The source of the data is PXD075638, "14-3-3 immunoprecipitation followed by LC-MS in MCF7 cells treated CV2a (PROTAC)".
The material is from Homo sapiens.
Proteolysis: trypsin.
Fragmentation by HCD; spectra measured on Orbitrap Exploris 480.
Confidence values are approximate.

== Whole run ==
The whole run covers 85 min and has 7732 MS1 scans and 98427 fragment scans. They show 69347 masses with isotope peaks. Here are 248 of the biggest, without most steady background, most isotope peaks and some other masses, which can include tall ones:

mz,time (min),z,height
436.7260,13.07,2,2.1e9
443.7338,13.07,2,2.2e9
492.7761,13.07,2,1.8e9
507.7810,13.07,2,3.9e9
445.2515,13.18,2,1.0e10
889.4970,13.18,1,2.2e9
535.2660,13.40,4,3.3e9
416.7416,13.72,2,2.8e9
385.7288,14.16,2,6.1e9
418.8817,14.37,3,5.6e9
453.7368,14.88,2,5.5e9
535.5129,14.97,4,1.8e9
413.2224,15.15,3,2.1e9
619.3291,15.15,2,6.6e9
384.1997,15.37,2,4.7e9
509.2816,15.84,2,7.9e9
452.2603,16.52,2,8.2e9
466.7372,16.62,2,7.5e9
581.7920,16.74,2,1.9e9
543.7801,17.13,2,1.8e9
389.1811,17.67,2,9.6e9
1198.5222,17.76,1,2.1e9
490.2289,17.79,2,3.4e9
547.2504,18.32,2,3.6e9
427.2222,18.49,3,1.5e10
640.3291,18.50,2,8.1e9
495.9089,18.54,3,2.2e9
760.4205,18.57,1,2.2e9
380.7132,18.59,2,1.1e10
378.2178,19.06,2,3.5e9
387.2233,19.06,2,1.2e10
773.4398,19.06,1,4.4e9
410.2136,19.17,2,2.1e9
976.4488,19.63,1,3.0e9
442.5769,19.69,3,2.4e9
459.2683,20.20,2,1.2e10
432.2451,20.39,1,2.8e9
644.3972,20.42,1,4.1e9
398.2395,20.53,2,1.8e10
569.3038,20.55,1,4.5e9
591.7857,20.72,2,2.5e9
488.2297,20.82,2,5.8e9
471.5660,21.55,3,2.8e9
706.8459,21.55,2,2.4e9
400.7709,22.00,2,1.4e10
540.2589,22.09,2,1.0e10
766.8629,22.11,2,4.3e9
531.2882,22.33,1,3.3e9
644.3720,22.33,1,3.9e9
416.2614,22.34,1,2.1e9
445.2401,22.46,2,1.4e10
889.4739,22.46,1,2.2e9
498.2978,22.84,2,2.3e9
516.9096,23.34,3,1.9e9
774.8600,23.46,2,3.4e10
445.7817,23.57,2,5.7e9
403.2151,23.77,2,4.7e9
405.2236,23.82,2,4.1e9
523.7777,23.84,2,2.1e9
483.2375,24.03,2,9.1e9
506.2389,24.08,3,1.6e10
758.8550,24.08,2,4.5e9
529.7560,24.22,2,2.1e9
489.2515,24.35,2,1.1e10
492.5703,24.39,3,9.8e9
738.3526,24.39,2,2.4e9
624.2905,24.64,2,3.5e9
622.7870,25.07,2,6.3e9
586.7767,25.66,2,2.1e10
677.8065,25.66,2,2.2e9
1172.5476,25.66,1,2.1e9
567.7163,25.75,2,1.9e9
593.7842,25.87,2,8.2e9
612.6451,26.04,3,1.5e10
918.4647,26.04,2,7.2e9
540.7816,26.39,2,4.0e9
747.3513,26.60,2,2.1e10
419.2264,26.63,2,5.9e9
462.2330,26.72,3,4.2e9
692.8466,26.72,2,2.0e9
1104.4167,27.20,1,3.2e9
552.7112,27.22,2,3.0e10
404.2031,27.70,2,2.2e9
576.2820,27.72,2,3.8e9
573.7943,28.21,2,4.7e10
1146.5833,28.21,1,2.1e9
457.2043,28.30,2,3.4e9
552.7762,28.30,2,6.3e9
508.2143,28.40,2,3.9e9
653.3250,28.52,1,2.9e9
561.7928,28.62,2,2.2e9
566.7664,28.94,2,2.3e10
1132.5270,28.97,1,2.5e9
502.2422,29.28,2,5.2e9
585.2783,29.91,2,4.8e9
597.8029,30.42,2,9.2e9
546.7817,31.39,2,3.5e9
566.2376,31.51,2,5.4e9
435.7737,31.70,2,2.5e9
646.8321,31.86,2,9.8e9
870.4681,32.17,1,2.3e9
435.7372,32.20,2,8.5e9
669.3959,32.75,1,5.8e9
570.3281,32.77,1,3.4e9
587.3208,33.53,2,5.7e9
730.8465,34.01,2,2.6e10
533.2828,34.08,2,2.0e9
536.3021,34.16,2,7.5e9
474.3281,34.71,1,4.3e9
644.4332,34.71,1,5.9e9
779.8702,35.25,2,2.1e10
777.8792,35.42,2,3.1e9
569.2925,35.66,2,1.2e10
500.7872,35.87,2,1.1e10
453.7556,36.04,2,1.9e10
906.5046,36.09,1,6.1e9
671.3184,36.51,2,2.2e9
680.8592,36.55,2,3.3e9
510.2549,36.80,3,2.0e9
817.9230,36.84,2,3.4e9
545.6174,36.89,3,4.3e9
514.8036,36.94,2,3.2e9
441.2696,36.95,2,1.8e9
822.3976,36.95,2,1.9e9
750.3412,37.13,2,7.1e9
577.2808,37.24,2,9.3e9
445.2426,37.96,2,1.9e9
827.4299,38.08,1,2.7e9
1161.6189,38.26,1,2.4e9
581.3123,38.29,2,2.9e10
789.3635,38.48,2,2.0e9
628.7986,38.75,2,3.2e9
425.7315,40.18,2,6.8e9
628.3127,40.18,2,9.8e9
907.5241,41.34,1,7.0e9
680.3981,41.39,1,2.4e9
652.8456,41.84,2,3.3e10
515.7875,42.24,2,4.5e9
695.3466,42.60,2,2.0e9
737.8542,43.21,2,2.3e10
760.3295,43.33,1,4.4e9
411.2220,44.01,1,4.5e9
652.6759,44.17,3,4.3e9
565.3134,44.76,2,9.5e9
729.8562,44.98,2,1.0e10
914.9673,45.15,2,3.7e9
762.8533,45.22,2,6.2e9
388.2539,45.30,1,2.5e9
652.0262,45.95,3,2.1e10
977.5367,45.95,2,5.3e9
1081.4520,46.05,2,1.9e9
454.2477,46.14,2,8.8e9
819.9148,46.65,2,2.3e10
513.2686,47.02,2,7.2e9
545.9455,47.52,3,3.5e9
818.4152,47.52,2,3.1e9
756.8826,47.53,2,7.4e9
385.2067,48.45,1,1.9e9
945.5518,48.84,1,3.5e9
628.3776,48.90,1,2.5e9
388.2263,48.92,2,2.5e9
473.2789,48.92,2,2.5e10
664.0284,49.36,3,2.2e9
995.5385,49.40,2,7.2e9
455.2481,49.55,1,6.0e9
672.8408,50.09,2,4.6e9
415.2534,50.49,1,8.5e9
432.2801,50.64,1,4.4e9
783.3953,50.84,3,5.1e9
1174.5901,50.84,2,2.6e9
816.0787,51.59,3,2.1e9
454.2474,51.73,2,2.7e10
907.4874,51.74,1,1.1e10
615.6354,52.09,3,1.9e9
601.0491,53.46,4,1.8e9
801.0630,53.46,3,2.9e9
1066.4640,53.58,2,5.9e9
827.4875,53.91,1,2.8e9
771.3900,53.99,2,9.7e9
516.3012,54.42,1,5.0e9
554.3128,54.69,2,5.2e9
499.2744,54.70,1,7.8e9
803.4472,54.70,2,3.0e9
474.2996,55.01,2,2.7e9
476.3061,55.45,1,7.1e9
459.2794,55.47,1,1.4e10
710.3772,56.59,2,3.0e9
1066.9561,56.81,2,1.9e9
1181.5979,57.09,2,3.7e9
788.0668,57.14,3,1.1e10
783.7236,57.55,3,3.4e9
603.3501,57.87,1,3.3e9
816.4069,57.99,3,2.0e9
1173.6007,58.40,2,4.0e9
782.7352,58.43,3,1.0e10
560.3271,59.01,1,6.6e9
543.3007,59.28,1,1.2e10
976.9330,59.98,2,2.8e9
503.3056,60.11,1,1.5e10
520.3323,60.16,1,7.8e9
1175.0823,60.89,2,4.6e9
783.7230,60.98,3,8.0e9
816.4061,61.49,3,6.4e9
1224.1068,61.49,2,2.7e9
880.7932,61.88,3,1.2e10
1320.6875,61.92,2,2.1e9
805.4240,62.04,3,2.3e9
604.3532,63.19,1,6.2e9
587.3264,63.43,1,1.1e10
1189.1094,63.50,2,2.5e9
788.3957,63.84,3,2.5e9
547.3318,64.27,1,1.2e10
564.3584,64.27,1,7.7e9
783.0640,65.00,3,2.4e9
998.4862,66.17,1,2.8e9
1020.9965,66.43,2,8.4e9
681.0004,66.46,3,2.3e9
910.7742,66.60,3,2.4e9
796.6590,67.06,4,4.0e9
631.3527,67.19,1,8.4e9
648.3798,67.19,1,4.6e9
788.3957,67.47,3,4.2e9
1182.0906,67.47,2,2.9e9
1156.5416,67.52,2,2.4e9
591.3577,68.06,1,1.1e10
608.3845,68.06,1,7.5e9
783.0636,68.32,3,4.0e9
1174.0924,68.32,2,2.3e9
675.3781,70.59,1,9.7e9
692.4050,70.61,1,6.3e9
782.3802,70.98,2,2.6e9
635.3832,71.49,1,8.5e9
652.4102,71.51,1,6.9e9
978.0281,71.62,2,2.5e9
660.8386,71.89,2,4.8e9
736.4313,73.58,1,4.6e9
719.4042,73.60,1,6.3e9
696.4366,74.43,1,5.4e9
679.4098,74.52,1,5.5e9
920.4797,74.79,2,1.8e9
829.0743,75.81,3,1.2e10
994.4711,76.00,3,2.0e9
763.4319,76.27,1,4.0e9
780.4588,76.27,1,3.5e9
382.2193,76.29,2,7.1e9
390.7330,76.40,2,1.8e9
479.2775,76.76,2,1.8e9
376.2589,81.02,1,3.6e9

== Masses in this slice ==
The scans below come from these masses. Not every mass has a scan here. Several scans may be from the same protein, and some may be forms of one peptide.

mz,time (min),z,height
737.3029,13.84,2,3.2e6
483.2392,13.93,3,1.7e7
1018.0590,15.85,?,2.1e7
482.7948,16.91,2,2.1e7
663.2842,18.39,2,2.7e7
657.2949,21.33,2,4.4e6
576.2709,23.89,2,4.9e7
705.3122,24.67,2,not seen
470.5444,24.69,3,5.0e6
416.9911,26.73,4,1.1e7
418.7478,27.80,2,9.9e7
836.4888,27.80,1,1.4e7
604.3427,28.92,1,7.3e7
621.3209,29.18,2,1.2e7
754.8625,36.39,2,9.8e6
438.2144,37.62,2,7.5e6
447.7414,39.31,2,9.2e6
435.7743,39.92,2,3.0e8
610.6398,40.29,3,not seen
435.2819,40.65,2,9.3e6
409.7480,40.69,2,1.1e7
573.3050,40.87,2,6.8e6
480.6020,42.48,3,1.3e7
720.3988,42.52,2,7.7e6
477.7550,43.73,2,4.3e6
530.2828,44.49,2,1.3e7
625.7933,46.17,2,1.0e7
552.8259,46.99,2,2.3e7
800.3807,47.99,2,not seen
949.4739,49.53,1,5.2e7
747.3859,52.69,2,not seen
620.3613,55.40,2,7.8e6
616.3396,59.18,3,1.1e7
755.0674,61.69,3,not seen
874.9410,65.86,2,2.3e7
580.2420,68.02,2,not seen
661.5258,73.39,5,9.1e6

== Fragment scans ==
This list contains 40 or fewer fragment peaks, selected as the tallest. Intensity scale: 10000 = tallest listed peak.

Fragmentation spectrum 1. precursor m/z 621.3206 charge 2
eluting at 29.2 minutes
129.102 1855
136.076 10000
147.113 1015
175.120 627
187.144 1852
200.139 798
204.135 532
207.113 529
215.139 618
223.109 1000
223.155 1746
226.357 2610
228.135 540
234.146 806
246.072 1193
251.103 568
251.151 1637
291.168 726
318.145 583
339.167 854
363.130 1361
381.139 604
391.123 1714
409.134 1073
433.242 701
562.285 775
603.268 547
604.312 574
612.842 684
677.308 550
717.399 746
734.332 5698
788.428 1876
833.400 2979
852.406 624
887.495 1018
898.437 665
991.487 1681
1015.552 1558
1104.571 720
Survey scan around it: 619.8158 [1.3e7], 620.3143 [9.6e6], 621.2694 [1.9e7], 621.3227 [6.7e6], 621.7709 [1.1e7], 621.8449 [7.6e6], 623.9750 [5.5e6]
Best match: HLNVLC[+57.0215]DVSGK (99%)
Source protein: Dedicator of cytokinesis protein 8 (DOCK8, Q8NF50)
Interpreted peaks:
  129.102 y1-H2O+
  147.113 y1+
  204.135 y2+
  223.155 a2+
  251.151 b2+
  291.168 y3+
  852.406 b7+
  991.487 y9+
  1104.571 y10+

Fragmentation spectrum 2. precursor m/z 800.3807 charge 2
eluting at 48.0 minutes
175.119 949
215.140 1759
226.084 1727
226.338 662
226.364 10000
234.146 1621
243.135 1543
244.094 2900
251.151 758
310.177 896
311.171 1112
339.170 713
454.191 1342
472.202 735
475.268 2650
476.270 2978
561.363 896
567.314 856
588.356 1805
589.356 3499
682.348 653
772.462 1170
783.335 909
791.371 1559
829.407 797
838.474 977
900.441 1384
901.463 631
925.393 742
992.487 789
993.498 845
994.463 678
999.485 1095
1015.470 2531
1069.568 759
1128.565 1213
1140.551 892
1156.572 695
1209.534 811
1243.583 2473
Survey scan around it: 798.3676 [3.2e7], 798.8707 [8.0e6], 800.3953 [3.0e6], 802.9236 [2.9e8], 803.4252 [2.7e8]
Best match: ENIDIDAFDKEYK (99%)
Source protein: C-myc promoter-binding protein (DENND4A, Q7Z401)
Interpreted peaks:
  226.084 b2-H2O+
  244.094 b2+
  310.177 y2+
  339.170 b3-H2O+
  454.191 b4-H2O+
  472.202 b4+
  567.314 y4+
  682.348 y5+
  791.371 precursor-H2O++
  829.407 y6+
  900.441 y7+
  1015.470 y8+
  1128.565 y9+
  1243.583 y10+

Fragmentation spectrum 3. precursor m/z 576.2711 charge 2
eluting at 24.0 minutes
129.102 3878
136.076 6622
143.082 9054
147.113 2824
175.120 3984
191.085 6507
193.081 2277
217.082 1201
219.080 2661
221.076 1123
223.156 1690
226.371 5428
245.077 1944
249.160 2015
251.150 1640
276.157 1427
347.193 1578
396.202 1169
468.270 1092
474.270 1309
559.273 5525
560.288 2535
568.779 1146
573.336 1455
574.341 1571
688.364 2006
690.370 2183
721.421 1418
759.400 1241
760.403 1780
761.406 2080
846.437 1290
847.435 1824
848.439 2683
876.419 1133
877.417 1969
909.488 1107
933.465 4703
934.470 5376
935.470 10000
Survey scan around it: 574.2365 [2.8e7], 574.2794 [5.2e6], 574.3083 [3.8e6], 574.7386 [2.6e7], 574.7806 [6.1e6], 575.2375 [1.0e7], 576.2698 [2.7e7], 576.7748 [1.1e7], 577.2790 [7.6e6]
Best match: SMSSADVEVAR (99%)
Source protein: Isoform 5 of BAR/IMD domain-containing adapter protein 2 (BAIAP2, Q9UQB8-5)
Interpreted peaks:
  175.120 y1+
  191.085 a2+
  219.080 b2+
  474.270 y4+
  573.336 y5+
  688.364 y6+
  759.400 y7+
  846.437 y8+
  933.465 y9+
  934.470 y9+ iso1

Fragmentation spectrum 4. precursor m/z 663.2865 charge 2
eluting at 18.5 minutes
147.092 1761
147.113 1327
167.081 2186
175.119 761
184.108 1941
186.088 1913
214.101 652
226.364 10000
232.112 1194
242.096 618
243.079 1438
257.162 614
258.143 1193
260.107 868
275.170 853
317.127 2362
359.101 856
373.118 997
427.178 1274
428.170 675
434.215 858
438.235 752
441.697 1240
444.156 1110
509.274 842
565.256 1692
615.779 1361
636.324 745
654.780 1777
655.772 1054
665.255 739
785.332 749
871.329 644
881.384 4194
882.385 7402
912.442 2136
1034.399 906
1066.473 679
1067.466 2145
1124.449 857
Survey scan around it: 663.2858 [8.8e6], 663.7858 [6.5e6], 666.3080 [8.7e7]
Best match: QMGQPC[+57.0215]DAYQK (99%)
Source protein: Desmoplakin (DSP, P15924)
Interpreted peaks:
  147.113 y1+
  232.112 a2+
  242.096 b2-H2O+
  243.079 b2-NH3+
  257.162 y2-H2O+
  258.143 y2-NH3+
  260.107 b2+
  275.170 y2+
  317.127 b3+
  373.118 internal-PC[+57.0215]D
  427.178 b4-H2O+
  438.235 y3+
  444.156 internal-PC[+57.0215]DA
  509.274 y4+
  654.780 precursor-NH3++
  881.384 y7+
  1066.473 y9+

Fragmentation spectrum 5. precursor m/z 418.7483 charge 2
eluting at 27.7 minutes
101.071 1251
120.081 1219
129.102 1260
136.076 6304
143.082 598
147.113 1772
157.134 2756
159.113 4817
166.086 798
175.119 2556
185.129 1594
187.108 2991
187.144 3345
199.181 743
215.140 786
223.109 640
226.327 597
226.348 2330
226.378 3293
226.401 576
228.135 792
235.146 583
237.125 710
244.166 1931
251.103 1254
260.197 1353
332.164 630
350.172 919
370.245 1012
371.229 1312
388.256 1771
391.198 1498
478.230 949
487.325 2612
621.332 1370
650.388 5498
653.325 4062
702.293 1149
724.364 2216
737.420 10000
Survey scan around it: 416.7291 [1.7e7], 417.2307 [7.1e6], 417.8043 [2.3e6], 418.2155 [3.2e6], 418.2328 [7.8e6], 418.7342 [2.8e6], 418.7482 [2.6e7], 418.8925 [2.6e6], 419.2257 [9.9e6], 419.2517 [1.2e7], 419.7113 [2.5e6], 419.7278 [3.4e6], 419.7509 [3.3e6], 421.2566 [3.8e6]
Best match: VSYVQLK (99%)
Source protein: Desmoplakin (DSP, P15924)
Interpreted peaks:
  101.071 immonium Q
  129.102 y1-H2O+
  136.076 immonium Y
  147.113 y1+
  159.113 a2+
  187.108 b2+
  223.109 internal-SY-CO
  228.135 internal-VQ
  244.166 y4++
  251.103 internal-SY
  260.197 y2+
  332.164 b3-H2O+
  350.172 b3+
  370.245 y3-H2O+
  371.229 y3-NH3+
  388.256 y3+
  391.198 internal-YVQ
  478.230 internal-SYVQ
  487.325 y4+
  650.388 y5+
  737.420 y6+

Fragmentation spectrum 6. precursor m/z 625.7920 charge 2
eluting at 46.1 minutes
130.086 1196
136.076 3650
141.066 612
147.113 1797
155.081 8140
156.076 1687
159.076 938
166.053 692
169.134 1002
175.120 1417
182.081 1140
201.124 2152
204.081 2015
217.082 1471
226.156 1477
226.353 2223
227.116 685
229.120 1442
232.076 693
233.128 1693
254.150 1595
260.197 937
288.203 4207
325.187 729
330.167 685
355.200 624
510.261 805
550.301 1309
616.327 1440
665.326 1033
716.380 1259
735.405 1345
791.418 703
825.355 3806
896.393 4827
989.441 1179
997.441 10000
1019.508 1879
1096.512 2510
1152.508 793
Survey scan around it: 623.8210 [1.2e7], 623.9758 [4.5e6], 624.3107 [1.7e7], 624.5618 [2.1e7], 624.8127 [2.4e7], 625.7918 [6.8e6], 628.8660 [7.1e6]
Best match: GPVTAC[+57.0215]DFDLR (90%)
Source protein: Dedicator of cytokinesis protein 8 (DOCK8, Q8NF50)
Interpreted peaks:
  155.081 b2+
  175.120 y1+
  201.124 internal-VT
  204.081 internal-AC[+57.0215]-CO
  226.156 a3+
  229.120 internal-DL
  232.076 internal-AC[+57.0215]
  254.150 b3+
  288.203 y2+
  355.200 b4+
  550.301 y4+
  665.326 y5+
  825.355 y6+
  896.393 y7+
  997.441 y8+
  1096.512 y9+

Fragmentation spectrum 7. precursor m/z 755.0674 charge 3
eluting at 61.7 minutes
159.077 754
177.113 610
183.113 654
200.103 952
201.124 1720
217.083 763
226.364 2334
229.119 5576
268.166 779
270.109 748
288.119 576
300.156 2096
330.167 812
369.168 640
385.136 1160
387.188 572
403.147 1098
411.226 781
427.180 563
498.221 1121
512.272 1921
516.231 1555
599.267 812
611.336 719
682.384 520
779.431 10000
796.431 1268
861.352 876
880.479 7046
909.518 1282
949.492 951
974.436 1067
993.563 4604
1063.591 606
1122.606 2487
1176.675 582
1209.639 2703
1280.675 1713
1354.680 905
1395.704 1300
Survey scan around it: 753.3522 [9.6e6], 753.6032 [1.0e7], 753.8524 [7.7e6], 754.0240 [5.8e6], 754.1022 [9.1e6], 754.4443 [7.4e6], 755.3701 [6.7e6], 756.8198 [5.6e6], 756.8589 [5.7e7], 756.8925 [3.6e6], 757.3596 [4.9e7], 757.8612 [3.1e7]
Best match: RLDLPSNLPGLILSSEHC[+57.0215]NK (90%)
Source protein: C-myc promoter-binding protein (DENND4A, Q7Z401)
Interpreted peaks:
  682.384 b6+
  796.431 b7+
  861.352 y7+
  909.518 b8+
  974.436 y8+
  1063.591 b10+
  1176.675 b11+
  1354.680 y12+

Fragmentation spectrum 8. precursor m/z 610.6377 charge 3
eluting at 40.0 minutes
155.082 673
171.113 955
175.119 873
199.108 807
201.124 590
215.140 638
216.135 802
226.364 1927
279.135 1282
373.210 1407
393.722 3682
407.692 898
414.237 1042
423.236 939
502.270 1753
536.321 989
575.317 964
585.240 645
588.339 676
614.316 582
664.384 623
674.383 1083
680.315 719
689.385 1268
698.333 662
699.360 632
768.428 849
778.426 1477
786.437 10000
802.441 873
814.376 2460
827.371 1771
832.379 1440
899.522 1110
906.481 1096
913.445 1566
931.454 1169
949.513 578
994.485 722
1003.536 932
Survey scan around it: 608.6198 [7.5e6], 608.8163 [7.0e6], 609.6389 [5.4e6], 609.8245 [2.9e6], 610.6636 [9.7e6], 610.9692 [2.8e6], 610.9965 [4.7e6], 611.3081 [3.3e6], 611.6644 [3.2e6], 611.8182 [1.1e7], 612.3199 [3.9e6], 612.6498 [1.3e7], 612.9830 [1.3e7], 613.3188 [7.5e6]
Best match: C[+57.0215]SHVTLEPGANQITFR (99%)
Source protein: Trafficking protein particle complex subunit 10 (TRAPPC10, P48553)
Interpreted peaks:
  175.119 y1+
  423.236 y3+
  502.270 y9++
  536.321 y4+
  585.240 b5+
  664.384 y5+
  680.315 b6-H2O+
  698.333 b6+
  778.426 y6+
  827.371 b7+
  906.481 y8+
  1003.536 y9+
Further peaks fit a co-eluting peptide: TPLSQSMSVLPTSKPEK (3+), giving b2+ 199.108, y3+ 373.210, y5+ 588.339, b6+ 614.316, y6+ 689.385, y7+ 786.437, y8+ 899.522, b9+ 931.454

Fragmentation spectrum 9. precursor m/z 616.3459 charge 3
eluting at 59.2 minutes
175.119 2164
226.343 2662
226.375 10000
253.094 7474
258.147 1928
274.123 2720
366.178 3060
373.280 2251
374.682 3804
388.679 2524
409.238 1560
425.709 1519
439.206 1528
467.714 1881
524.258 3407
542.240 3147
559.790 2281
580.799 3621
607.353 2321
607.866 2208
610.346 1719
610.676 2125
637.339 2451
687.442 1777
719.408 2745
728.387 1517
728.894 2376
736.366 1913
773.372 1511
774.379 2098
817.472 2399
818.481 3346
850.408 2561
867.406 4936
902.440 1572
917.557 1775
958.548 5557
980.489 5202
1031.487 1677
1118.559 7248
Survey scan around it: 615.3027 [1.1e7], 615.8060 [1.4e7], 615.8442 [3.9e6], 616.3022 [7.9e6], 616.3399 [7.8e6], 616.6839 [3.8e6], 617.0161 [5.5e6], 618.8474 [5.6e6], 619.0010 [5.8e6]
Best match: C[+39.9949]RIEPHTGLLLLSVQK (35%)
Source protein: Desmoplakin (DSP, P15924), if the peptide is right
Interpreted peaks:
  258.147 y2-NH3+
  388.679 b6++
  439.206 b7++
  467.714 b8++
  524.258 b9++
  542.240 b4+
  580.799 b10++
  610.346 precursor-H2O+++
  610.676 precursor-NH3+++
  637.339 b11++
  687.442 y6+
  728.387 b13-H2O++
  728.894 b13-H2O++ iso1

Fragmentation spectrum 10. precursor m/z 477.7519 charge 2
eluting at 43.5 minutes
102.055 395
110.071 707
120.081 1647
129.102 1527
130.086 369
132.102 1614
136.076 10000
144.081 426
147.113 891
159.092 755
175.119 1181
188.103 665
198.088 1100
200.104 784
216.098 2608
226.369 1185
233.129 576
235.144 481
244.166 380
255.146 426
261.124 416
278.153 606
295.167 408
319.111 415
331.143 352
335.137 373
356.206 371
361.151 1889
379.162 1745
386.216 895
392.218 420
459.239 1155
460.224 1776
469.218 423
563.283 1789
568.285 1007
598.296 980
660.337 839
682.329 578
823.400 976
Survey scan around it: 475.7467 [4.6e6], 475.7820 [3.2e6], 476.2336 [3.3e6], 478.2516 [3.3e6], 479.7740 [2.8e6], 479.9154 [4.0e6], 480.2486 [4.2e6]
Best match: KTFGEPYL (90%)
Source protein: C-myc promoter-binding protein (DENND4A, Q7Z401)
Interpreted peaks:
  102.055 immonium E
  120.081 immonium F
  132.102 y1+
  136.076 immonium Y
  295.167 y2+
  392.218 y3+
  563.283 b5+
  660.337 b6+
  823.400 b7+

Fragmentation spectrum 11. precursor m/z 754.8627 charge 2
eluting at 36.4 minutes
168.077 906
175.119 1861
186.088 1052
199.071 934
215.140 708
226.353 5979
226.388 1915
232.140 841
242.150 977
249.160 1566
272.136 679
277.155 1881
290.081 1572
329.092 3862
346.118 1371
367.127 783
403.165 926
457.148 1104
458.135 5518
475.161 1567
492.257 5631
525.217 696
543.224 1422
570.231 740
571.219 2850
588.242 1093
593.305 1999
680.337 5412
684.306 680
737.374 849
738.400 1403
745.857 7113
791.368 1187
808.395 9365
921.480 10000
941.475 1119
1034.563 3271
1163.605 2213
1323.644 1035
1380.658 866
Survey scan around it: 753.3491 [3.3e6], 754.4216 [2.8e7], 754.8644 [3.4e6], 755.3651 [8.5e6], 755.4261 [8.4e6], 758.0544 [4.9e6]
Best match: QGC[+57.0215]EIIQSTPYGR (99%)
Source protein: C-myc promoter-binding protein (DENND4A, Q7Z401)
Interpreted peaks:
  168.077 b2-H2O+
  175.119 y1+
  186.088 b2+
  232.140 y2+
  242.150 internal-IQ
  290.081 internal-C[+57.0215]E
  329.092 b3-NH3+
  346.118 b3+
  403.165 internal-C[+57.0215]EI
  457.148 b4-H2O+
  458.135 b4-NH3+
  475.161 b4+
  492.257 y4+
  570.231 b5-H2O+
  571.219 b5-NH3+
  588.242 b5+
  593.305 y5+
  680.337 y6+
  684.306 b6-NH3+
  745.857 precursor-H2O++
  791.368 y7-NH3+
  808.395 y7+
  921.480 y8+
  1034.563 y9+
  1163.605 y10+
  1323.644 y11+
  1380.658 y12+

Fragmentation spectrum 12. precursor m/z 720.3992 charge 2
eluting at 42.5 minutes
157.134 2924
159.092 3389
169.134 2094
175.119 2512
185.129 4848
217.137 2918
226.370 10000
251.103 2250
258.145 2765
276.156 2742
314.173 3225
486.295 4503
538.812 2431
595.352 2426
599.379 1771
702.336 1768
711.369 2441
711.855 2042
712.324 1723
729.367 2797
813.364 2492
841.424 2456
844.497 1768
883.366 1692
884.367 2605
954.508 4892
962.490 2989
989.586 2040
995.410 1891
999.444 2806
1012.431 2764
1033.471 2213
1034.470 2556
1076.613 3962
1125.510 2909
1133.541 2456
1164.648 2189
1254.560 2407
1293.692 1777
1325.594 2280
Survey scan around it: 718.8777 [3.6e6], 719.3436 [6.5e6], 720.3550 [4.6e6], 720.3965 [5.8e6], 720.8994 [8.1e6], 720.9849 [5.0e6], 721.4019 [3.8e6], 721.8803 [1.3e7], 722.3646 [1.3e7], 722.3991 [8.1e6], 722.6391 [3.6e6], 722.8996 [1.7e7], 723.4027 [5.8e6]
Best match: YSISGPHVLPIEK (99%)
Source protein: C-myc promoter-binding protein (DENND4A, Q7Z401)
Interpreted peaks:
  251.103 b2+
  258.145 y2-H2O+
  276.156 y2+
  486.295 y4+
  538.812 y10++
  595.352 y11++
  599.379 y5+
  841.424 b8+
  954.508 b9+
  989.586 y9+
  1076.613 y10+
  1164.648 b11+
  1293.692 b12+

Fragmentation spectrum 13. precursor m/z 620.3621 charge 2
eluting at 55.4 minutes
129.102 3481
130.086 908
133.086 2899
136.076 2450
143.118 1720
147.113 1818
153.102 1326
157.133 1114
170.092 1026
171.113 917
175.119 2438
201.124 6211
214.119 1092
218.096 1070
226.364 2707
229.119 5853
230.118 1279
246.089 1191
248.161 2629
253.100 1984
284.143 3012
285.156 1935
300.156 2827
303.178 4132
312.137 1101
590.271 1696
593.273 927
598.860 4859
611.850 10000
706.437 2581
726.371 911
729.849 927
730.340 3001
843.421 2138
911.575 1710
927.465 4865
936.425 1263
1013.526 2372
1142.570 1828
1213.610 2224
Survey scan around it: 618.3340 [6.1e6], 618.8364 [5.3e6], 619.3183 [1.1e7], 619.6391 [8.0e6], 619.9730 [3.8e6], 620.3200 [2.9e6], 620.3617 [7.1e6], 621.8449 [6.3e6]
Best match: unknown

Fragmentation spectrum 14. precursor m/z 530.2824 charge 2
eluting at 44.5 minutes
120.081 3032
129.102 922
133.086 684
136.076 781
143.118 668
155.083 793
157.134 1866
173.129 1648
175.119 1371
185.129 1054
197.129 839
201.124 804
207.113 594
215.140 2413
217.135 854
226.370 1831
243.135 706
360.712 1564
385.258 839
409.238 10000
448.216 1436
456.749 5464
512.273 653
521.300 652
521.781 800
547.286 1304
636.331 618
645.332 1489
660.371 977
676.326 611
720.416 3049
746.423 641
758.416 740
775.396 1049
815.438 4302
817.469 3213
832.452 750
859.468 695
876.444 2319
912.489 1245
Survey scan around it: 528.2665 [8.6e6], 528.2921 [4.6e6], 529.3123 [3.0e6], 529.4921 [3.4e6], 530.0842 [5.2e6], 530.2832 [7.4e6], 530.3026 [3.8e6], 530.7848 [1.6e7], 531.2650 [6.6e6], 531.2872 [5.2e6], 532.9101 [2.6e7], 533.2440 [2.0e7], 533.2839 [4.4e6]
Best match: FPGLNENLR (99%)
Source protein: Dedicator of cytokinesis protein 8 (DOCK8, Q8NF50)
Interpreted peaks:
  120.081 immonium F
  175.119 y1+
  217.135 a2+
  456.749 y8++
  645.332 y5+
  758.416 y6+
  815.438 y7+
  912.489 y8+
Further peaks fit a co-eluting peptide: ALTDLVSEGR (2+), giving b2+ 185.129, y4+ 448.216, y5+ 547.286, y6+ 660.371, y7+ 775.396, y8+ 876.444

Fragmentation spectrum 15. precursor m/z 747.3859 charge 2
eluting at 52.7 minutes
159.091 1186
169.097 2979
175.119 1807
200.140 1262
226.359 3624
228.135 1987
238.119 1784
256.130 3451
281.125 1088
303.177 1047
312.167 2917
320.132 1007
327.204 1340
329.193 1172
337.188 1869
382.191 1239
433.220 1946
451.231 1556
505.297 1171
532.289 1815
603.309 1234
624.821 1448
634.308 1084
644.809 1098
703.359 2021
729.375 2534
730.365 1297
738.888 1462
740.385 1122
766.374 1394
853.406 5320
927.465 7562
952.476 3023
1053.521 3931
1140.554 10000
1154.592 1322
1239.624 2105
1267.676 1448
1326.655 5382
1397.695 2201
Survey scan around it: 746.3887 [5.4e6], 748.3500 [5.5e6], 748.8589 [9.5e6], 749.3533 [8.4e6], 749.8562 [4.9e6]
Best match: MIHLESNFVQFK isolated at M+1 (40%)
Source protein: Trafficking protein particle complex subunit 10 (TRAPPC10, P48553), if the peptide is right
Interpreted peaks:
  382.191 b3+
  624.821 y10++
  1053.521 b9-H2O+

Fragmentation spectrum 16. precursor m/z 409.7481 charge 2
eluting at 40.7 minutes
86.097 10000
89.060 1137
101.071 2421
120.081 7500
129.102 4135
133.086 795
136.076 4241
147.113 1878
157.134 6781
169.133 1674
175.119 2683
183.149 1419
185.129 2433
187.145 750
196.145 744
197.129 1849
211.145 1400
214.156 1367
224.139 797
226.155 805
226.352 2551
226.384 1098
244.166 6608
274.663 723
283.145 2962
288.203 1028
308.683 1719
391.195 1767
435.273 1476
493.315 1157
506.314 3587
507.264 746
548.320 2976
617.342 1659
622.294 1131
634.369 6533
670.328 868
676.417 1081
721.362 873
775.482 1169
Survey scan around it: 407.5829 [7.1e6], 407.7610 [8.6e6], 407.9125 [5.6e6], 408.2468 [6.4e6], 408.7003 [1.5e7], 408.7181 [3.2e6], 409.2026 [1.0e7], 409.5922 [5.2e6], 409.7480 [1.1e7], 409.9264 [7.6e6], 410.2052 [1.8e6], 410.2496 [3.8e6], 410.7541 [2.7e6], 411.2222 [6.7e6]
Best match: ALQAFLR (99%)
Source protein: C-myc promoter-binding protein (DENND4A, Q7Z401)
Interpreted peaks:
  86.097 immonium L/I
  101.071 immonium Q
  120.081 immonium F
  157.134 a2+
  175.119 y1+
  185.129 b2+
  288.203 y2+
  435.273 y3+
  506.314 y4+
  617.342 y5-NH3+
  634.369 y5+

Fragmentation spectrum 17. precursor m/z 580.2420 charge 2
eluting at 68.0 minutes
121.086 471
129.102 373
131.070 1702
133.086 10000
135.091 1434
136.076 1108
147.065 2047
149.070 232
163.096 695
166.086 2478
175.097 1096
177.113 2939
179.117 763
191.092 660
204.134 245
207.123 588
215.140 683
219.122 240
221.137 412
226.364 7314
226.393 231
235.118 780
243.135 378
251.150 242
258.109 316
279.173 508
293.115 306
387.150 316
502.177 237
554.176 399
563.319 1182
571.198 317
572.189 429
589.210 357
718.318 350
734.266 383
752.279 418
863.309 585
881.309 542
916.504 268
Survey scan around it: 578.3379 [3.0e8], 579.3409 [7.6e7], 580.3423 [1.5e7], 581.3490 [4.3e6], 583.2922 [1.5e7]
Best match: QEEDSYEIF (99%)
Source protein: Serine/threonine-protein phosphatase PGAM5, mitochondrial (PGAM5, Q96HS1)
Interpreted peaks:
  136.076 immonium Y
  166.086 y1+
  258.109 b2+
  279.173 y2+
  387.150 b3+
  502.177 b4+
  571.198 b5-H2O+
  572.189 b5-NH3+
  589.210 b5+
  734.266 b6-H2O+
  752.279 b6+
  863.309 b7-H2O+
  881.309 b7+

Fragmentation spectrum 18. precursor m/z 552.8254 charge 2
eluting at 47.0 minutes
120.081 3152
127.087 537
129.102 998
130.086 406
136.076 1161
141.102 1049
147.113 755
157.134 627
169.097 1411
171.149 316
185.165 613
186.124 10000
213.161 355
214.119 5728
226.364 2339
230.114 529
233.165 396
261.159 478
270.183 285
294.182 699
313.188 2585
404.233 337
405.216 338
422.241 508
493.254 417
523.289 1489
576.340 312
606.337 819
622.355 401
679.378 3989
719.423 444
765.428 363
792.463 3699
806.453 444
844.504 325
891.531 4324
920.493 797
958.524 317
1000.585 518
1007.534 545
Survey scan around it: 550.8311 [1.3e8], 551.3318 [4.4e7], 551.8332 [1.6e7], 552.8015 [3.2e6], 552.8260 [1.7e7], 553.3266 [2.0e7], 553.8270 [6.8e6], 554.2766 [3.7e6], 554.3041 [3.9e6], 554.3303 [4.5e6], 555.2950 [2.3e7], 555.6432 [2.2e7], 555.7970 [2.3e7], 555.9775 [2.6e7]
Best match: NVVLGVTQFK (99%)
Source protein: C-myc promoter-binding protein (DENND4A, Q7Z401)
Interpreted peaks:
  120.081 immonium F
  129.102 y1-H2O+
  130.086 y1-NH3+
  147.113 y1+
  185.165 internal-VL-CO
  186.124 a2+
  213.161 internal-VL
  214.119 b2+
  230.114 internal-TQ
  270.183 internal-VLG
  294.182 y2+
  313.188 b3+
  404.233 y3-H2O+
  405.216 y3-NH3+
  422.241 y3+
  523.289 y4+
  622.355 y5+
  679.378 y6+
  792.463 y7+
  891.531 y8+

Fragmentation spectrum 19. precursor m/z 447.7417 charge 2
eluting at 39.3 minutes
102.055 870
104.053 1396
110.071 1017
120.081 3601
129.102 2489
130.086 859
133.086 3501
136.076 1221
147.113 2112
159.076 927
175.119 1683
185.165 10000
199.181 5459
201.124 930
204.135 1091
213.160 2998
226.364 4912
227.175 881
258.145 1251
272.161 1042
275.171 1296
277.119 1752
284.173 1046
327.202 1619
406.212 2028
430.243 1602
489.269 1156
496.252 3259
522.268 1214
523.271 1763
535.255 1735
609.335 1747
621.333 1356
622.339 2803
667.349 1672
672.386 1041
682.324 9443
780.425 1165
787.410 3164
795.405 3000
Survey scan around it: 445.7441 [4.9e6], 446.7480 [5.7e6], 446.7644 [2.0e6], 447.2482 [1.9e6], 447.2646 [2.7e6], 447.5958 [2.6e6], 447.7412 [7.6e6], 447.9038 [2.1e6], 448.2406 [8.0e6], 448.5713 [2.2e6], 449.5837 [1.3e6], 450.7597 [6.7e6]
Best match: VLFEMQK (99%)
Source protein: C-myc promoter-binding protein (DENND4A, Q7Z401)
Interpreted peaks:
  102.055 immonium E
  104.053 immonium M
  120.081 immonium F
  129.102 y1-H2O+
  130.086 y1-NH3+
  147.113 y1+
  185.165 a2+
  213.160 b2+
  258.145 y2-NH3+
  275.171 y2+
  277.119 internal-FE
  406.212 y3+
  489.269 b4+
  535.255 y4+
  682.324 y5+
  795.405 y6+

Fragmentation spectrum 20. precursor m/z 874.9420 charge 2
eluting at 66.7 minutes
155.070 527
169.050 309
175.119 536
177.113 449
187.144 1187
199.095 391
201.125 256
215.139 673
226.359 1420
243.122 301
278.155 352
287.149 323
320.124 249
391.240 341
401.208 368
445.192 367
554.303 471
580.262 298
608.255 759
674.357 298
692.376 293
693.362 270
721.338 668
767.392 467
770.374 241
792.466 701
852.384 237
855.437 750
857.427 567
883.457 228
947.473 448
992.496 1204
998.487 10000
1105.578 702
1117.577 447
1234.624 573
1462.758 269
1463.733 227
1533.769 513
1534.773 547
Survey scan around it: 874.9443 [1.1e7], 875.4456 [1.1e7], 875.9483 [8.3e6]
Best match: TIADLELHYQEFIR isolated at M+1 (55%)
Source protein: Desmoplakin (DSP, P15924), if the peptide is right
Interpreted peaks:
  175.119 y1+
  187.144 a2+
  215.139 b2+
  401.208 b4+
  674.357 y10++
  692.376 y5+
  767.392 y12++
  855.437 y6+
  992.496 y7+
  1105.578 y8+
  1234.624 y9+
  1533.769 y12+
  1534.773 y12+ iso1

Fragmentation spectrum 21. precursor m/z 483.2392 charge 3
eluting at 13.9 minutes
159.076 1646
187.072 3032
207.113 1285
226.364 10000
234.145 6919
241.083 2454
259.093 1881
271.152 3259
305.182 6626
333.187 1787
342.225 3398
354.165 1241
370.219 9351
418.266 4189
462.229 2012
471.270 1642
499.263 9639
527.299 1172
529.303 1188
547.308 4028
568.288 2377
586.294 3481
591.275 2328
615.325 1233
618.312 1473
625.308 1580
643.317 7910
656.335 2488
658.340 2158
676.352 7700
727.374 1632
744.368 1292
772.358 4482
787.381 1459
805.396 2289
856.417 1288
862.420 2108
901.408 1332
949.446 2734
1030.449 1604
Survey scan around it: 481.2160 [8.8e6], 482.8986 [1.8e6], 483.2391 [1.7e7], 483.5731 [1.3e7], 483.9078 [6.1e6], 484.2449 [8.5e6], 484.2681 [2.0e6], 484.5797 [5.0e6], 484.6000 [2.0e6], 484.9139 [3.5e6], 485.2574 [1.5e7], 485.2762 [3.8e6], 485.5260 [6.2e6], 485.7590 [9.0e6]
Best match: RNVESGEEELASK (99%)
Source protein: Serine/threonine-protein phosphatase PGAM5, mitochondrial (PGAM5, Q96HS1)
Interpreted peaks:
  159.076 internal-AS
  187.072 internal-GE
  234.145 y2+
  241.083 internal-EE-H2O
  259.093 internal-EE
  271.152 b2+
  305.182 y3+
  342.225 a3+
  370.219 b3+
  418.266 y4+
  471.270 a4+
  499.263 b4+
  529.303 y5-H2O+
  547.308 y5+
  568.288 b5-H2O+
  586.294 b5+
  615.325 a6+
  625.308 b6-H2O+
  643.317 b6+
  658.340 y6-H2O+
  676.352 y6+
  744.368 a7+
  772.358 b7+
  787.381 y7-H2O+
  805.396 y7+
  862.420 y8+
  901.408 b8+
  949.446 y9+
  1030.449 b9+
Further peaks fit a co-eluting peptide: RQLEEAEEEASR (3+), giving y3+ 333.187, y4+ 462.229, y5+ 591.275, b5+ 656.335, b6+ 727.374, b7+ 856.417

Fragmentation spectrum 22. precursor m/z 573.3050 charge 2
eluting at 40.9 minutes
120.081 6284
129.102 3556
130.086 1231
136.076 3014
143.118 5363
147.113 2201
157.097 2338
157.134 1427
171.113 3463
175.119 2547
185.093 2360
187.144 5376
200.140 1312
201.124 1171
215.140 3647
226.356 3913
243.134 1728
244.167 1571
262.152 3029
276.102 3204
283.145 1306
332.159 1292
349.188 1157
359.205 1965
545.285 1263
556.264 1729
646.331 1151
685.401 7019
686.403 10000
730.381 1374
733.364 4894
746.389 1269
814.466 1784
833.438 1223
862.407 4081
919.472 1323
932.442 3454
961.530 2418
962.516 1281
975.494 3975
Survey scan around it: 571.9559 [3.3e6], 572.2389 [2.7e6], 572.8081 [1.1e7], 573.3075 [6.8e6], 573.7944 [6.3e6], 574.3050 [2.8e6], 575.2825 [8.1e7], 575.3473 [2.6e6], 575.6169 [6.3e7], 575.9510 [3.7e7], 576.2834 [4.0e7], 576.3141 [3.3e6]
Best match: AVLESTWPSR (90%)
Source protein: C-myc promoter-binding protein (DENND4A, Q7Z401)
Interpreted peaks:
  143.118 a2+
  171.113 b2+
  175.119 y1+
  262.152 y2+
  359.205 y3+
  545.285 y4+
  646.331 y5+
  733.364 y6+
  862.407 y7+
  975.494 y8+

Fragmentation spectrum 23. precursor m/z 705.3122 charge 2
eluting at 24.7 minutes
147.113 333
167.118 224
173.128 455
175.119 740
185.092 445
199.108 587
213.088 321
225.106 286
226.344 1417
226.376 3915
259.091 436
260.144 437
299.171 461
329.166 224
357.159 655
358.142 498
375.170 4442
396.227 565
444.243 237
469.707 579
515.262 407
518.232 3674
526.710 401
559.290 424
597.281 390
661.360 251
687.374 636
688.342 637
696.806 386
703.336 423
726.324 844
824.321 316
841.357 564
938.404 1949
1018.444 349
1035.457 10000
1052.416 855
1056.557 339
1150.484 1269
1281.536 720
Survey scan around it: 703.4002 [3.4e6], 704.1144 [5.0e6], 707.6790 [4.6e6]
Best match: KMDPPDEVC[+57.0215]YR (99%)
Source protein: C-myc promoter-binding protein (DENND4A, Q7Z401)
Interpreted peaks:
  175.119 y1+
  185.092 internal-DP-CO
  213.088 internal-DP
  260.144 b2+
  357.159 b3-H2O+
  358.142 b3-NH3+
  375.170 b3+
  469.707 y7++
  518.232 y8++
  597.281 y4+
  696.806 precursor-NH3++
  726.324 y5+
  824.321 y6-NH3+
  841.357 y6+
  938.404 y7+
  1035.457 y8+
  1150.484 y9+
  1281.536 y10+

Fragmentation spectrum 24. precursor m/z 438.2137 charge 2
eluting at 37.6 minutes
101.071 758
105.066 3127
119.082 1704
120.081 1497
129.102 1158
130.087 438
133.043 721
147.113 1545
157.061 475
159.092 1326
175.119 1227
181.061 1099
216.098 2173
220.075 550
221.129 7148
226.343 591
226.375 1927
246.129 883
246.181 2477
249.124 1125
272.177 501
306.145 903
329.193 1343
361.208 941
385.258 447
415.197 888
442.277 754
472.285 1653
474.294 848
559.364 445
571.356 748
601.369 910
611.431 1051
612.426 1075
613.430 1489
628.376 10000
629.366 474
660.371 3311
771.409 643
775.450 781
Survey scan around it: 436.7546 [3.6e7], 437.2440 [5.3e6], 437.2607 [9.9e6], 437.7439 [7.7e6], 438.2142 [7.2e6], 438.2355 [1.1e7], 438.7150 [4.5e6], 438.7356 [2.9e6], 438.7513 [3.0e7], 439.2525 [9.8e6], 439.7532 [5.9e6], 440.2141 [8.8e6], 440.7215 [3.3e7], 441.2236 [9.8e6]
Best match: C[+57.0215]SWLPGR (90%)
Source protein: Interleukin-13 receptor subunit alpha-1 (IL13RA1, P78552)
Interpreted peaks:
  133.043 a1+
  159.092 immonium W
  175.119 y1+
  220.075 a2+
  329.193 y3+
  442.277 y4+
Further peaks fit a co-eluting peptide: TFGVSPLR (2+), giving b2+ 249.124, b3+ 306.145, y3+ 385.258, y4+ 472.285, y5+ 571.356, y6+ 628.376, y7+ 775.450

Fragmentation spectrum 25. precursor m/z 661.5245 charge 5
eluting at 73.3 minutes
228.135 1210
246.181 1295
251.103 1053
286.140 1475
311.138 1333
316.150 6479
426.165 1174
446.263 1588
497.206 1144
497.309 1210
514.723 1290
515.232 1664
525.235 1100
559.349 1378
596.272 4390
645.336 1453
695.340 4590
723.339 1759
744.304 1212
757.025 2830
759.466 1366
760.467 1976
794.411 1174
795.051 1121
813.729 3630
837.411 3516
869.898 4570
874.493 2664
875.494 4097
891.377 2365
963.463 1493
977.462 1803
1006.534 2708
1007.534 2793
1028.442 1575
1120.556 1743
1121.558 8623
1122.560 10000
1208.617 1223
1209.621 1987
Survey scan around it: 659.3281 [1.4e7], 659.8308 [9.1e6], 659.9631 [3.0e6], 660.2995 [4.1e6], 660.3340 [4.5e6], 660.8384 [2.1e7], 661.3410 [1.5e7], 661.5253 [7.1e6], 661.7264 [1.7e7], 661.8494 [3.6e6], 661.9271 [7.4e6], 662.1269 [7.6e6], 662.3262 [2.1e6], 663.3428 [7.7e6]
Best match: VADYFVVAGLTDVSKPLEEEIHFNDAC[+57.0215]HK (90%)
Source protein: C-myc promoter-binding protein (DENND4A, Q7Z401)
Interpreted peaks:
  228.135 internal-VAG
  286.140 b3+
  426.165 internal-DYF
  497.206 internal-ADYF
  514.723 y8++
  525.235 internal-DYFV
  596.272 b5+
  695.340 b6+
  723.339 y18+++
  744.304 y6+
  757.025 y19+++
  794.411 b7+
  813.729 y21+++
  837.411 y22+++
  869.898 y14++
  891.377 y7+
  977.462 y16++
  1028.442 y8+
Further peaks fit a co-eluting peptide: SLDMDSIIAEVK (2+), giving y2+ 246.181, b3+ 316.150, y4+ 446.263, y5+ 559.349, y7+ 759.466, y8+ 874.493, y10+ 1120.556

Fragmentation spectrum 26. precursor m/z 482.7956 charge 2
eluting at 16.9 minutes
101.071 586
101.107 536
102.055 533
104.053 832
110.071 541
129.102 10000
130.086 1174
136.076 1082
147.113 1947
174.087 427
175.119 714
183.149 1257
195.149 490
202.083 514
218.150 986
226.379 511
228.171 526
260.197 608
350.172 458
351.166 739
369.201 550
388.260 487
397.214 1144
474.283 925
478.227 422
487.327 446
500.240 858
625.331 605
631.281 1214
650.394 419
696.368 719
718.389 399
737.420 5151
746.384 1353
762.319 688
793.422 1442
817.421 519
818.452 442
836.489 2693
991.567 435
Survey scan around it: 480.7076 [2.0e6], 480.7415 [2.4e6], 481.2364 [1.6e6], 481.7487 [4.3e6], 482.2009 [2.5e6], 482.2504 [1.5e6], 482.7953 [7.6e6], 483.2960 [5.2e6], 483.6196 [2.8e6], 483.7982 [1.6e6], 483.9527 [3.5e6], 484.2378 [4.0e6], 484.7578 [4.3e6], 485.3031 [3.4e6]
Relative to scan 5, this peptide measures about 128.09 Da heavier. The peaks in common include scan 5's y1+, y2+, y3+, y4+, y5+ and y6+.
Best match: KVSYVQLK (99%)
Source protein: Desmoplakin (DSP, P15924)
Interpreted peaks:
  101.071 immonium Q
  101.107 a1+
  129.102 y1-H2O+
  130.086 y1-NH3+
  136.076 immonium Y
  147.113 y1+
  228.171 b2+
  260.197 y2+
  350.172 internal-VSY
  388.260 y3+
  474.283 precursor-NH3++
  487.327 y4+
  650.394 y5+
  737.420 y6+
  836.489 y7+

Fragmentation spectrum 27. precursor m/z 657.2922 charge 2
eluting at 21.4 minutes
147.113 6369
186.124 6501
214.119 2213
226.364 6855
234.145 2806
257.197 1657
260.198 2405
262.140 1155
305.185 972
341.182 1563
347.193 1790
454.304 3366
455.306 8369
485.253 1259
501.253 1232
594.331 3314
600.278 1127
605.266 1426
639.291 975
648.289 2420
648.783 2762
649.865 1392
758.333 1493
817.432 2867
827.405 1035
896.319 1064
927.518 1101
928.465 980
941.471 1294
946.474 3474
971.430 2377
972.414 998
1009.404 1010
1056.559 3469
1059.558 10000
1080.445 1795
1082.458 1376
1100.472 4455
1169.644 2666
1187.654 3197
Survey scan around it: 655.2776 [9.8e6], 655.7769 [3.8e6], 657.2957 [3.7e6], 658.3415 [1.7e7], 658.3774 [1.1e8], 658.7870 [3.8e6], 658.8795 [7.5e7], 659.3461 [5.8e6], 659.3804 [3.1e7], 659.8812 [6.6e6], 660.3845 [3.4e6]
Compared with scan 21, this peptide measures about 134.13 Da lighter. Shared peaks include that scan's y2+ and y3+. Shifted by that mass: that scan's b9+ to 896.319 (b8+ here).
Best match: NVESGEEELASK, carrying a sodium ion in place of a proton (+21.982 Da) at an undetermined site (90%)
Source protein: Serine/threonine-protein phosphatase PGAM5, mitochondrial (PGAM5, Q96HS1)
Interpreted peaks:
  147.113 y1+
  186.124 a2+
  214.119 b2+
  234.145 y2+
  305.185 y3+
  600.278 y11++
  648.289 precursor-H2O++
  648.783 precursor-NH3++
  896.319 b8+
  971.430 y9+
  1009.404 b9+
  1080.445 b10+
  1082.458 y10-H2O+
  1100.472 y10+

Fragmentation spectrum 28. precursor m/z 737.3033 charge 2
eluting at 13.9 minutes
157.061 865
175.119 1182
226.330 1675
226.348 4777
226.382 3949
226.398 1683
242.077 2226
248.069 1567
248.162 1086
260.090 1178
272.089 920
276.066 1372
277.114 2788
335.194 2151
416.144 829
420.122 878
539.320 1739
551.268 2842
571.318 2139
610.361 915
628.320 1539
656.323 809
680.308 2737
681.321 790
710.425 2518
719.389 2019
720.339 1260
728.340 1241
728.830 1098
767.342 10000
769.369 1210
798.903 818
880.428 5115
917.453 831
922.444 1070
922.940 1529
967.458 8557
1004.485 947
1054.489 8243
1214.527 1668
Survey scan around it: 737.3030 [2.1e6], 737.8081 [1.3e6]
Best match: GSDC[+57.0215]SSLSESESTK (99%)
Source protein: C-myc promoter-binding protein (DENND4A, Q7Z401)
Interpreted peaks:
  242.077 b3-H2O+
  248.069 internal-C[+57.0215]S
  248.162 y2+
  260.090 b3+
  276.066 internal-DC[+57.0215]
  335.194 y3+
  420.122 b4+
  551.268 y5+
  680.308 y6+
  767.342 y7+
  880.428 y8+
  967.458 y9+
  1054.489 y10+
  1214.527 y11+

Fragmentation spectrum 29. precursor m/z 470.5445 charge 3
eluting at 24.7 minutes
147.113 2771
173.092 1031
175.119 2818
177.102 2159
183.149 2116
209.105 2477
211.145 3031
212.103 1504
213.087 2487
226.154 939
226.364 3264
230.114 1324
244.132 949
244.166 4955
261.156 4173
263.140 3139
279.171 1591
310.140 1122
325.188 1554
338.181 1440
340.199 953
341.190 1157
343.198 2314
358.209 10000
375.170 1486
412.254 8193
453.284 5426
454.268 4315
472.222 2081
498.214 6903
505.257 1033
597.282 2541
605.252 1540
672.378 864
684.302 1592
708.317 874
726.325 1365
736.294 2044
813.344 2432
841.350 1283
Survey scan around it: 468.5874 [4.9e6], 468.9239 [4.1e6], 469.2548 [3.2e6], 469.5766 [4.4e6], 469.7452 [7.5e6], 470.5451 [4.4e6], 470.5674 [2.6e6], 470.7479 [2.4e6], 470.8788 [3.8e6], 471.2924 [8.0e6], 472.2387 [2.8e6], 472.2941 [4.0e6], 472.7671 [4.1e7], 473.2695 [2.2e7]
Same neutral mass as scan 23, at another charge and at about the same time. Shared peaks include scan 23's b3+, y1+, y4+, y5+ and y6+.
Best match: KMDPPDEVC[+57.0215]YR (99%)
Source protein: C-myc promoter-binding protein (DENND4A, Q7Z401)
Interpreted peaks:
  175.119 y1+
  310.140 internal-DPP
  338.181 y2+
  375.170 b3+
  472.222 b4+
  498.214 y3+
  597.282 y4+
  684.302 b6+
  708.317 y5-H2O+
  726.325 y5+
  813.344 b7+
  841.350 y6+

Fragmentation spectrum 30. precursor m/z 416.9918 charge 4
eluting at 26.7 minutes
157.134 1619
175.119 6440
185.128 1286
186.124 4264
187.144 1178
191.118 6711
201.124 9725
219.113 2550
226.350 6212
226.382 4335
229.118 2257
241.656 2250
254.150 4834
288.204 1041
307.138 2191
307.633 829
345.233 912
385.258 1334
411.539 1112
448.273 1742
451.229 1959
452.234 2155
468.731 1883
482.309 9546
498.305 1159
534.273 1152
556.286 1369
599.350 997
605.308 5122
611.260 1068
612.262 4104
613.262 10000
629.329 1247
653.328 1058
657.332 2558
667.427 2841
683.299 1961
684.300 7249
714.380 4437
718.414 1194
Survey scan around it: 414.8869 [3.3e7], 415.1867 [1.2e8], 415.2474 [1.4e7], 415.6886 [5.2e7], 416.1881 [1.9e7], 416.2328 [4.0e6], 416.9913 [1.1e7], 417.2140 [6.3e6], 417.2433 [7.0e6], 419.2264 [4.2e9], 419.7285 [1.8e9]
Best match: STRPNTLDIGKPPLR (99%)
Source protein: C-myc promoter-binding protein (DENND4A, Q7Z401)
Interpreted peaks:
  175.119 y1+
  241.656 y4++
  288.204 y2+
  385.258 y3+
  448.273 y8++
  482.309 y4+
  556.286 b5+
  657.332 b6+
  667.427 y6+

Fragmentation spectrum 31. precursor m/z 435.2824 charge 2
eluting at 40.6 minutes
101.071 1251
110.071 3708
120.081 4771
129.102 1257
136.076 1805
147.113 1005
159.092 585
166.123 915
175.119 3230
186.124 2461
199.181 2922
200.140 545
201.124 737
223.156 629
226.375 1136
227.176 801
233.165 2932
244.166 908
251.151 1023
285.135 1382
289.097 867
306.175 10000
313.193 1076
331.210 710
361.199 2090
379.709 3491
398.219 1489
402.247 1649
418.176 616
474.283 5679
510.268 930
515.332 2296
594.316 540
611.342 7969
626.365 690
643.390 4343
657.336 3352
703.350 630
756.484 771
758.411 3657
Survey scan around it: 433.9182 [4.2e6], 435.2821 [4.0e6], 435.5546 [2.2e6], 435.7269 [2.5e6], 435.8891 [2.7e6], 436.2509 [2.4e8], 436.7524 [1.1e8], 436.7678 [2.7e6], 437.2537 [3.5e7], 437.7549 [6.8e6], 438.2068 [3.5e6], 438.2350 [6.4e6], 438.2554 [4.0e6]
Best match: LLQLAGVR (99%)
Source protein: Autophagy-related protein 2 homolog A (ATG2A, Q2TAZ0)
Interpreted peaks:
  101.071 immonium Q
  175.119 y1+
  199.181 a2+
  227.176 b2+
  331.210 y3+
  402.247 y4+
  515.332 y5+
  626.365 y6-NH3+
  643.390 y6+

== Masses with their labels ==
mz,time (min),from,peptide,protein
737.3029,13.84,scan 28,GSDC[+57.0215]SSLSESESTK,DENND4A
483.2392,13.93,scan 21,RNVESGEEELASK,PGAM5
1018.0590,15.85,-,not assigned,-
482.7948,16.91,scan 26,KVSYVQLK,DSP
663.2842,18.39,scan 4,QMGQPC[+57.0215]DAYQK,DSP
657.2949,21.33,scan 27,NVESGEEELASK with a sodium ion in place of a proton (+21.982 Da) (unlocalised),PGAM5
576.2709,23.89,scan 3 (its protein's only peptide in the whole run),SMSSADVEVAR,BAIAP2 (rests on one peptide)
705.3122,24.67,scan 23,KMDPPDEVC[+57.0215]YR,DENND4A
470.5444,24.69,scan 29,KMDPPDEVC[+57.0215]YR,DENND4A
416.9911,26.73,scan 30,STRPNTLDIGKPPLR,DENND4A
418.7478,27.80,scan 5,VSYVQLK,DSP
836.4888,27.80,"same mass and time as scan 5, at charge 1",VSYVQLK,DSP
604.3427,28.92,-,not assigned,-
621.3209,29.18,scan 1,HLNVLC[+57.0215]DVSGK,DOCK8
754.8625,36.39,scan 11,QGC[+57.0215]EIIQSTPYGR,DENND4A
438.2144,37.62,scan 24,C[+57.0215]SWLPGR,IL13RA1
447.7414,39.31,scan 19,VLFEMQK,DENND4A
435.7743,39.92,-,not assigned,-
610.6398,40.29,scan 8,C[+57.0215]SHVTLEPGANQITFR,TRAPPC10
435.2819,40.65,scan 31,LLQLAGVR,ATG2A
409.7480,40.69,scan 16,ALQAFLR,DENND4A
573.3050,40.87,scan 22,AVLESTWPSR,DENND4A
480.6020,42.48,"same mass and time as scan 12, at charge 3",YSISGPHVLPIEK,DENND4A
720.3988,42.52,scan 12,YSISGPHVLPIEK,DENND4A
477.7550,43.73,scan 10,KTFGEPYL,DENND4A
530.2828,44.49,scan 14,FPGLNENLR,DOCK8
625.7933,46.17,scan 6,GPVTAC[+57.0215]DFDLR,DOCK8
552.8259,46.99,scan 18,NVVLGVTQFK,DENND4A
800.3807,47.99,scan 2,ENIDIDAFDKEYK,DENND4A
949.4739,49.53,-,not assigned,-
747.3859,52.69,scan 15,MIHLESNFVQFK isolated at M+1 (only a guess),"TRAPPC10, if the peptide is right"
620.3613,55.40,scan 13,not assigned,-
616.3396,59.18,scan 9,C[+39.9949]RIEPHTGLLLLSVQK (only a guess),"DSP, if the peptide is right"
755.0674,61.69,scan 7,RLDLPSNLPGLILSSEHC[+57.0215]NK,DENND4A
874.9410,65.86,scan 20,TIADLELHYQEFIR isolated at M+1 (uncertain),"DSP, if the peptide is right"
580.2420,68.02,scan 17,QEEDSYEIF,PGAM5
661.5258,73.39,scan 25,VADYFVVAGLTDVSKPLEEEIHFNDAC[+57.0215]HK,DENND4A

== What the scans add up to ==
- Scans 1, 6 and 14: 3 peptides of Dedicator of cytokinesis protein 8 (DOCK8, Q8NF50). These scans cover residues 181-202 and 1389-1397 of its 2099 residues.
- Scans 2, 7, 10, 11, 12, 16, 18, 19, 22, 23, 25, 28, 29 and 30: 13 peptides of C-myc promoter-binding protein (DENND4A, Q7Z401). These scans cover residues 9-37, 115-127, 335-347, 600-606, 804-814, 832-838, 854-863, 876-885, 934-947, 1074-1088, 1681-1700, 1814-1826 and 1856-1863 of its 1863 residues.
- Scans 4, 5 and 26: 3 peptides of Desmoplakin (DSP, P15924). These scans cover residues 130-140 and 2180-2187 of its 2871 residues. Scans 9 and 20 may belong here too.
- Scans 17, 21 and 27: 3 peptides of Serine/threonine-protein phosphatase PGAM5, mitochondrial (PGAM5, Q96HS1). These scans cover residues 76-88 and 219-227 of its 289 residues.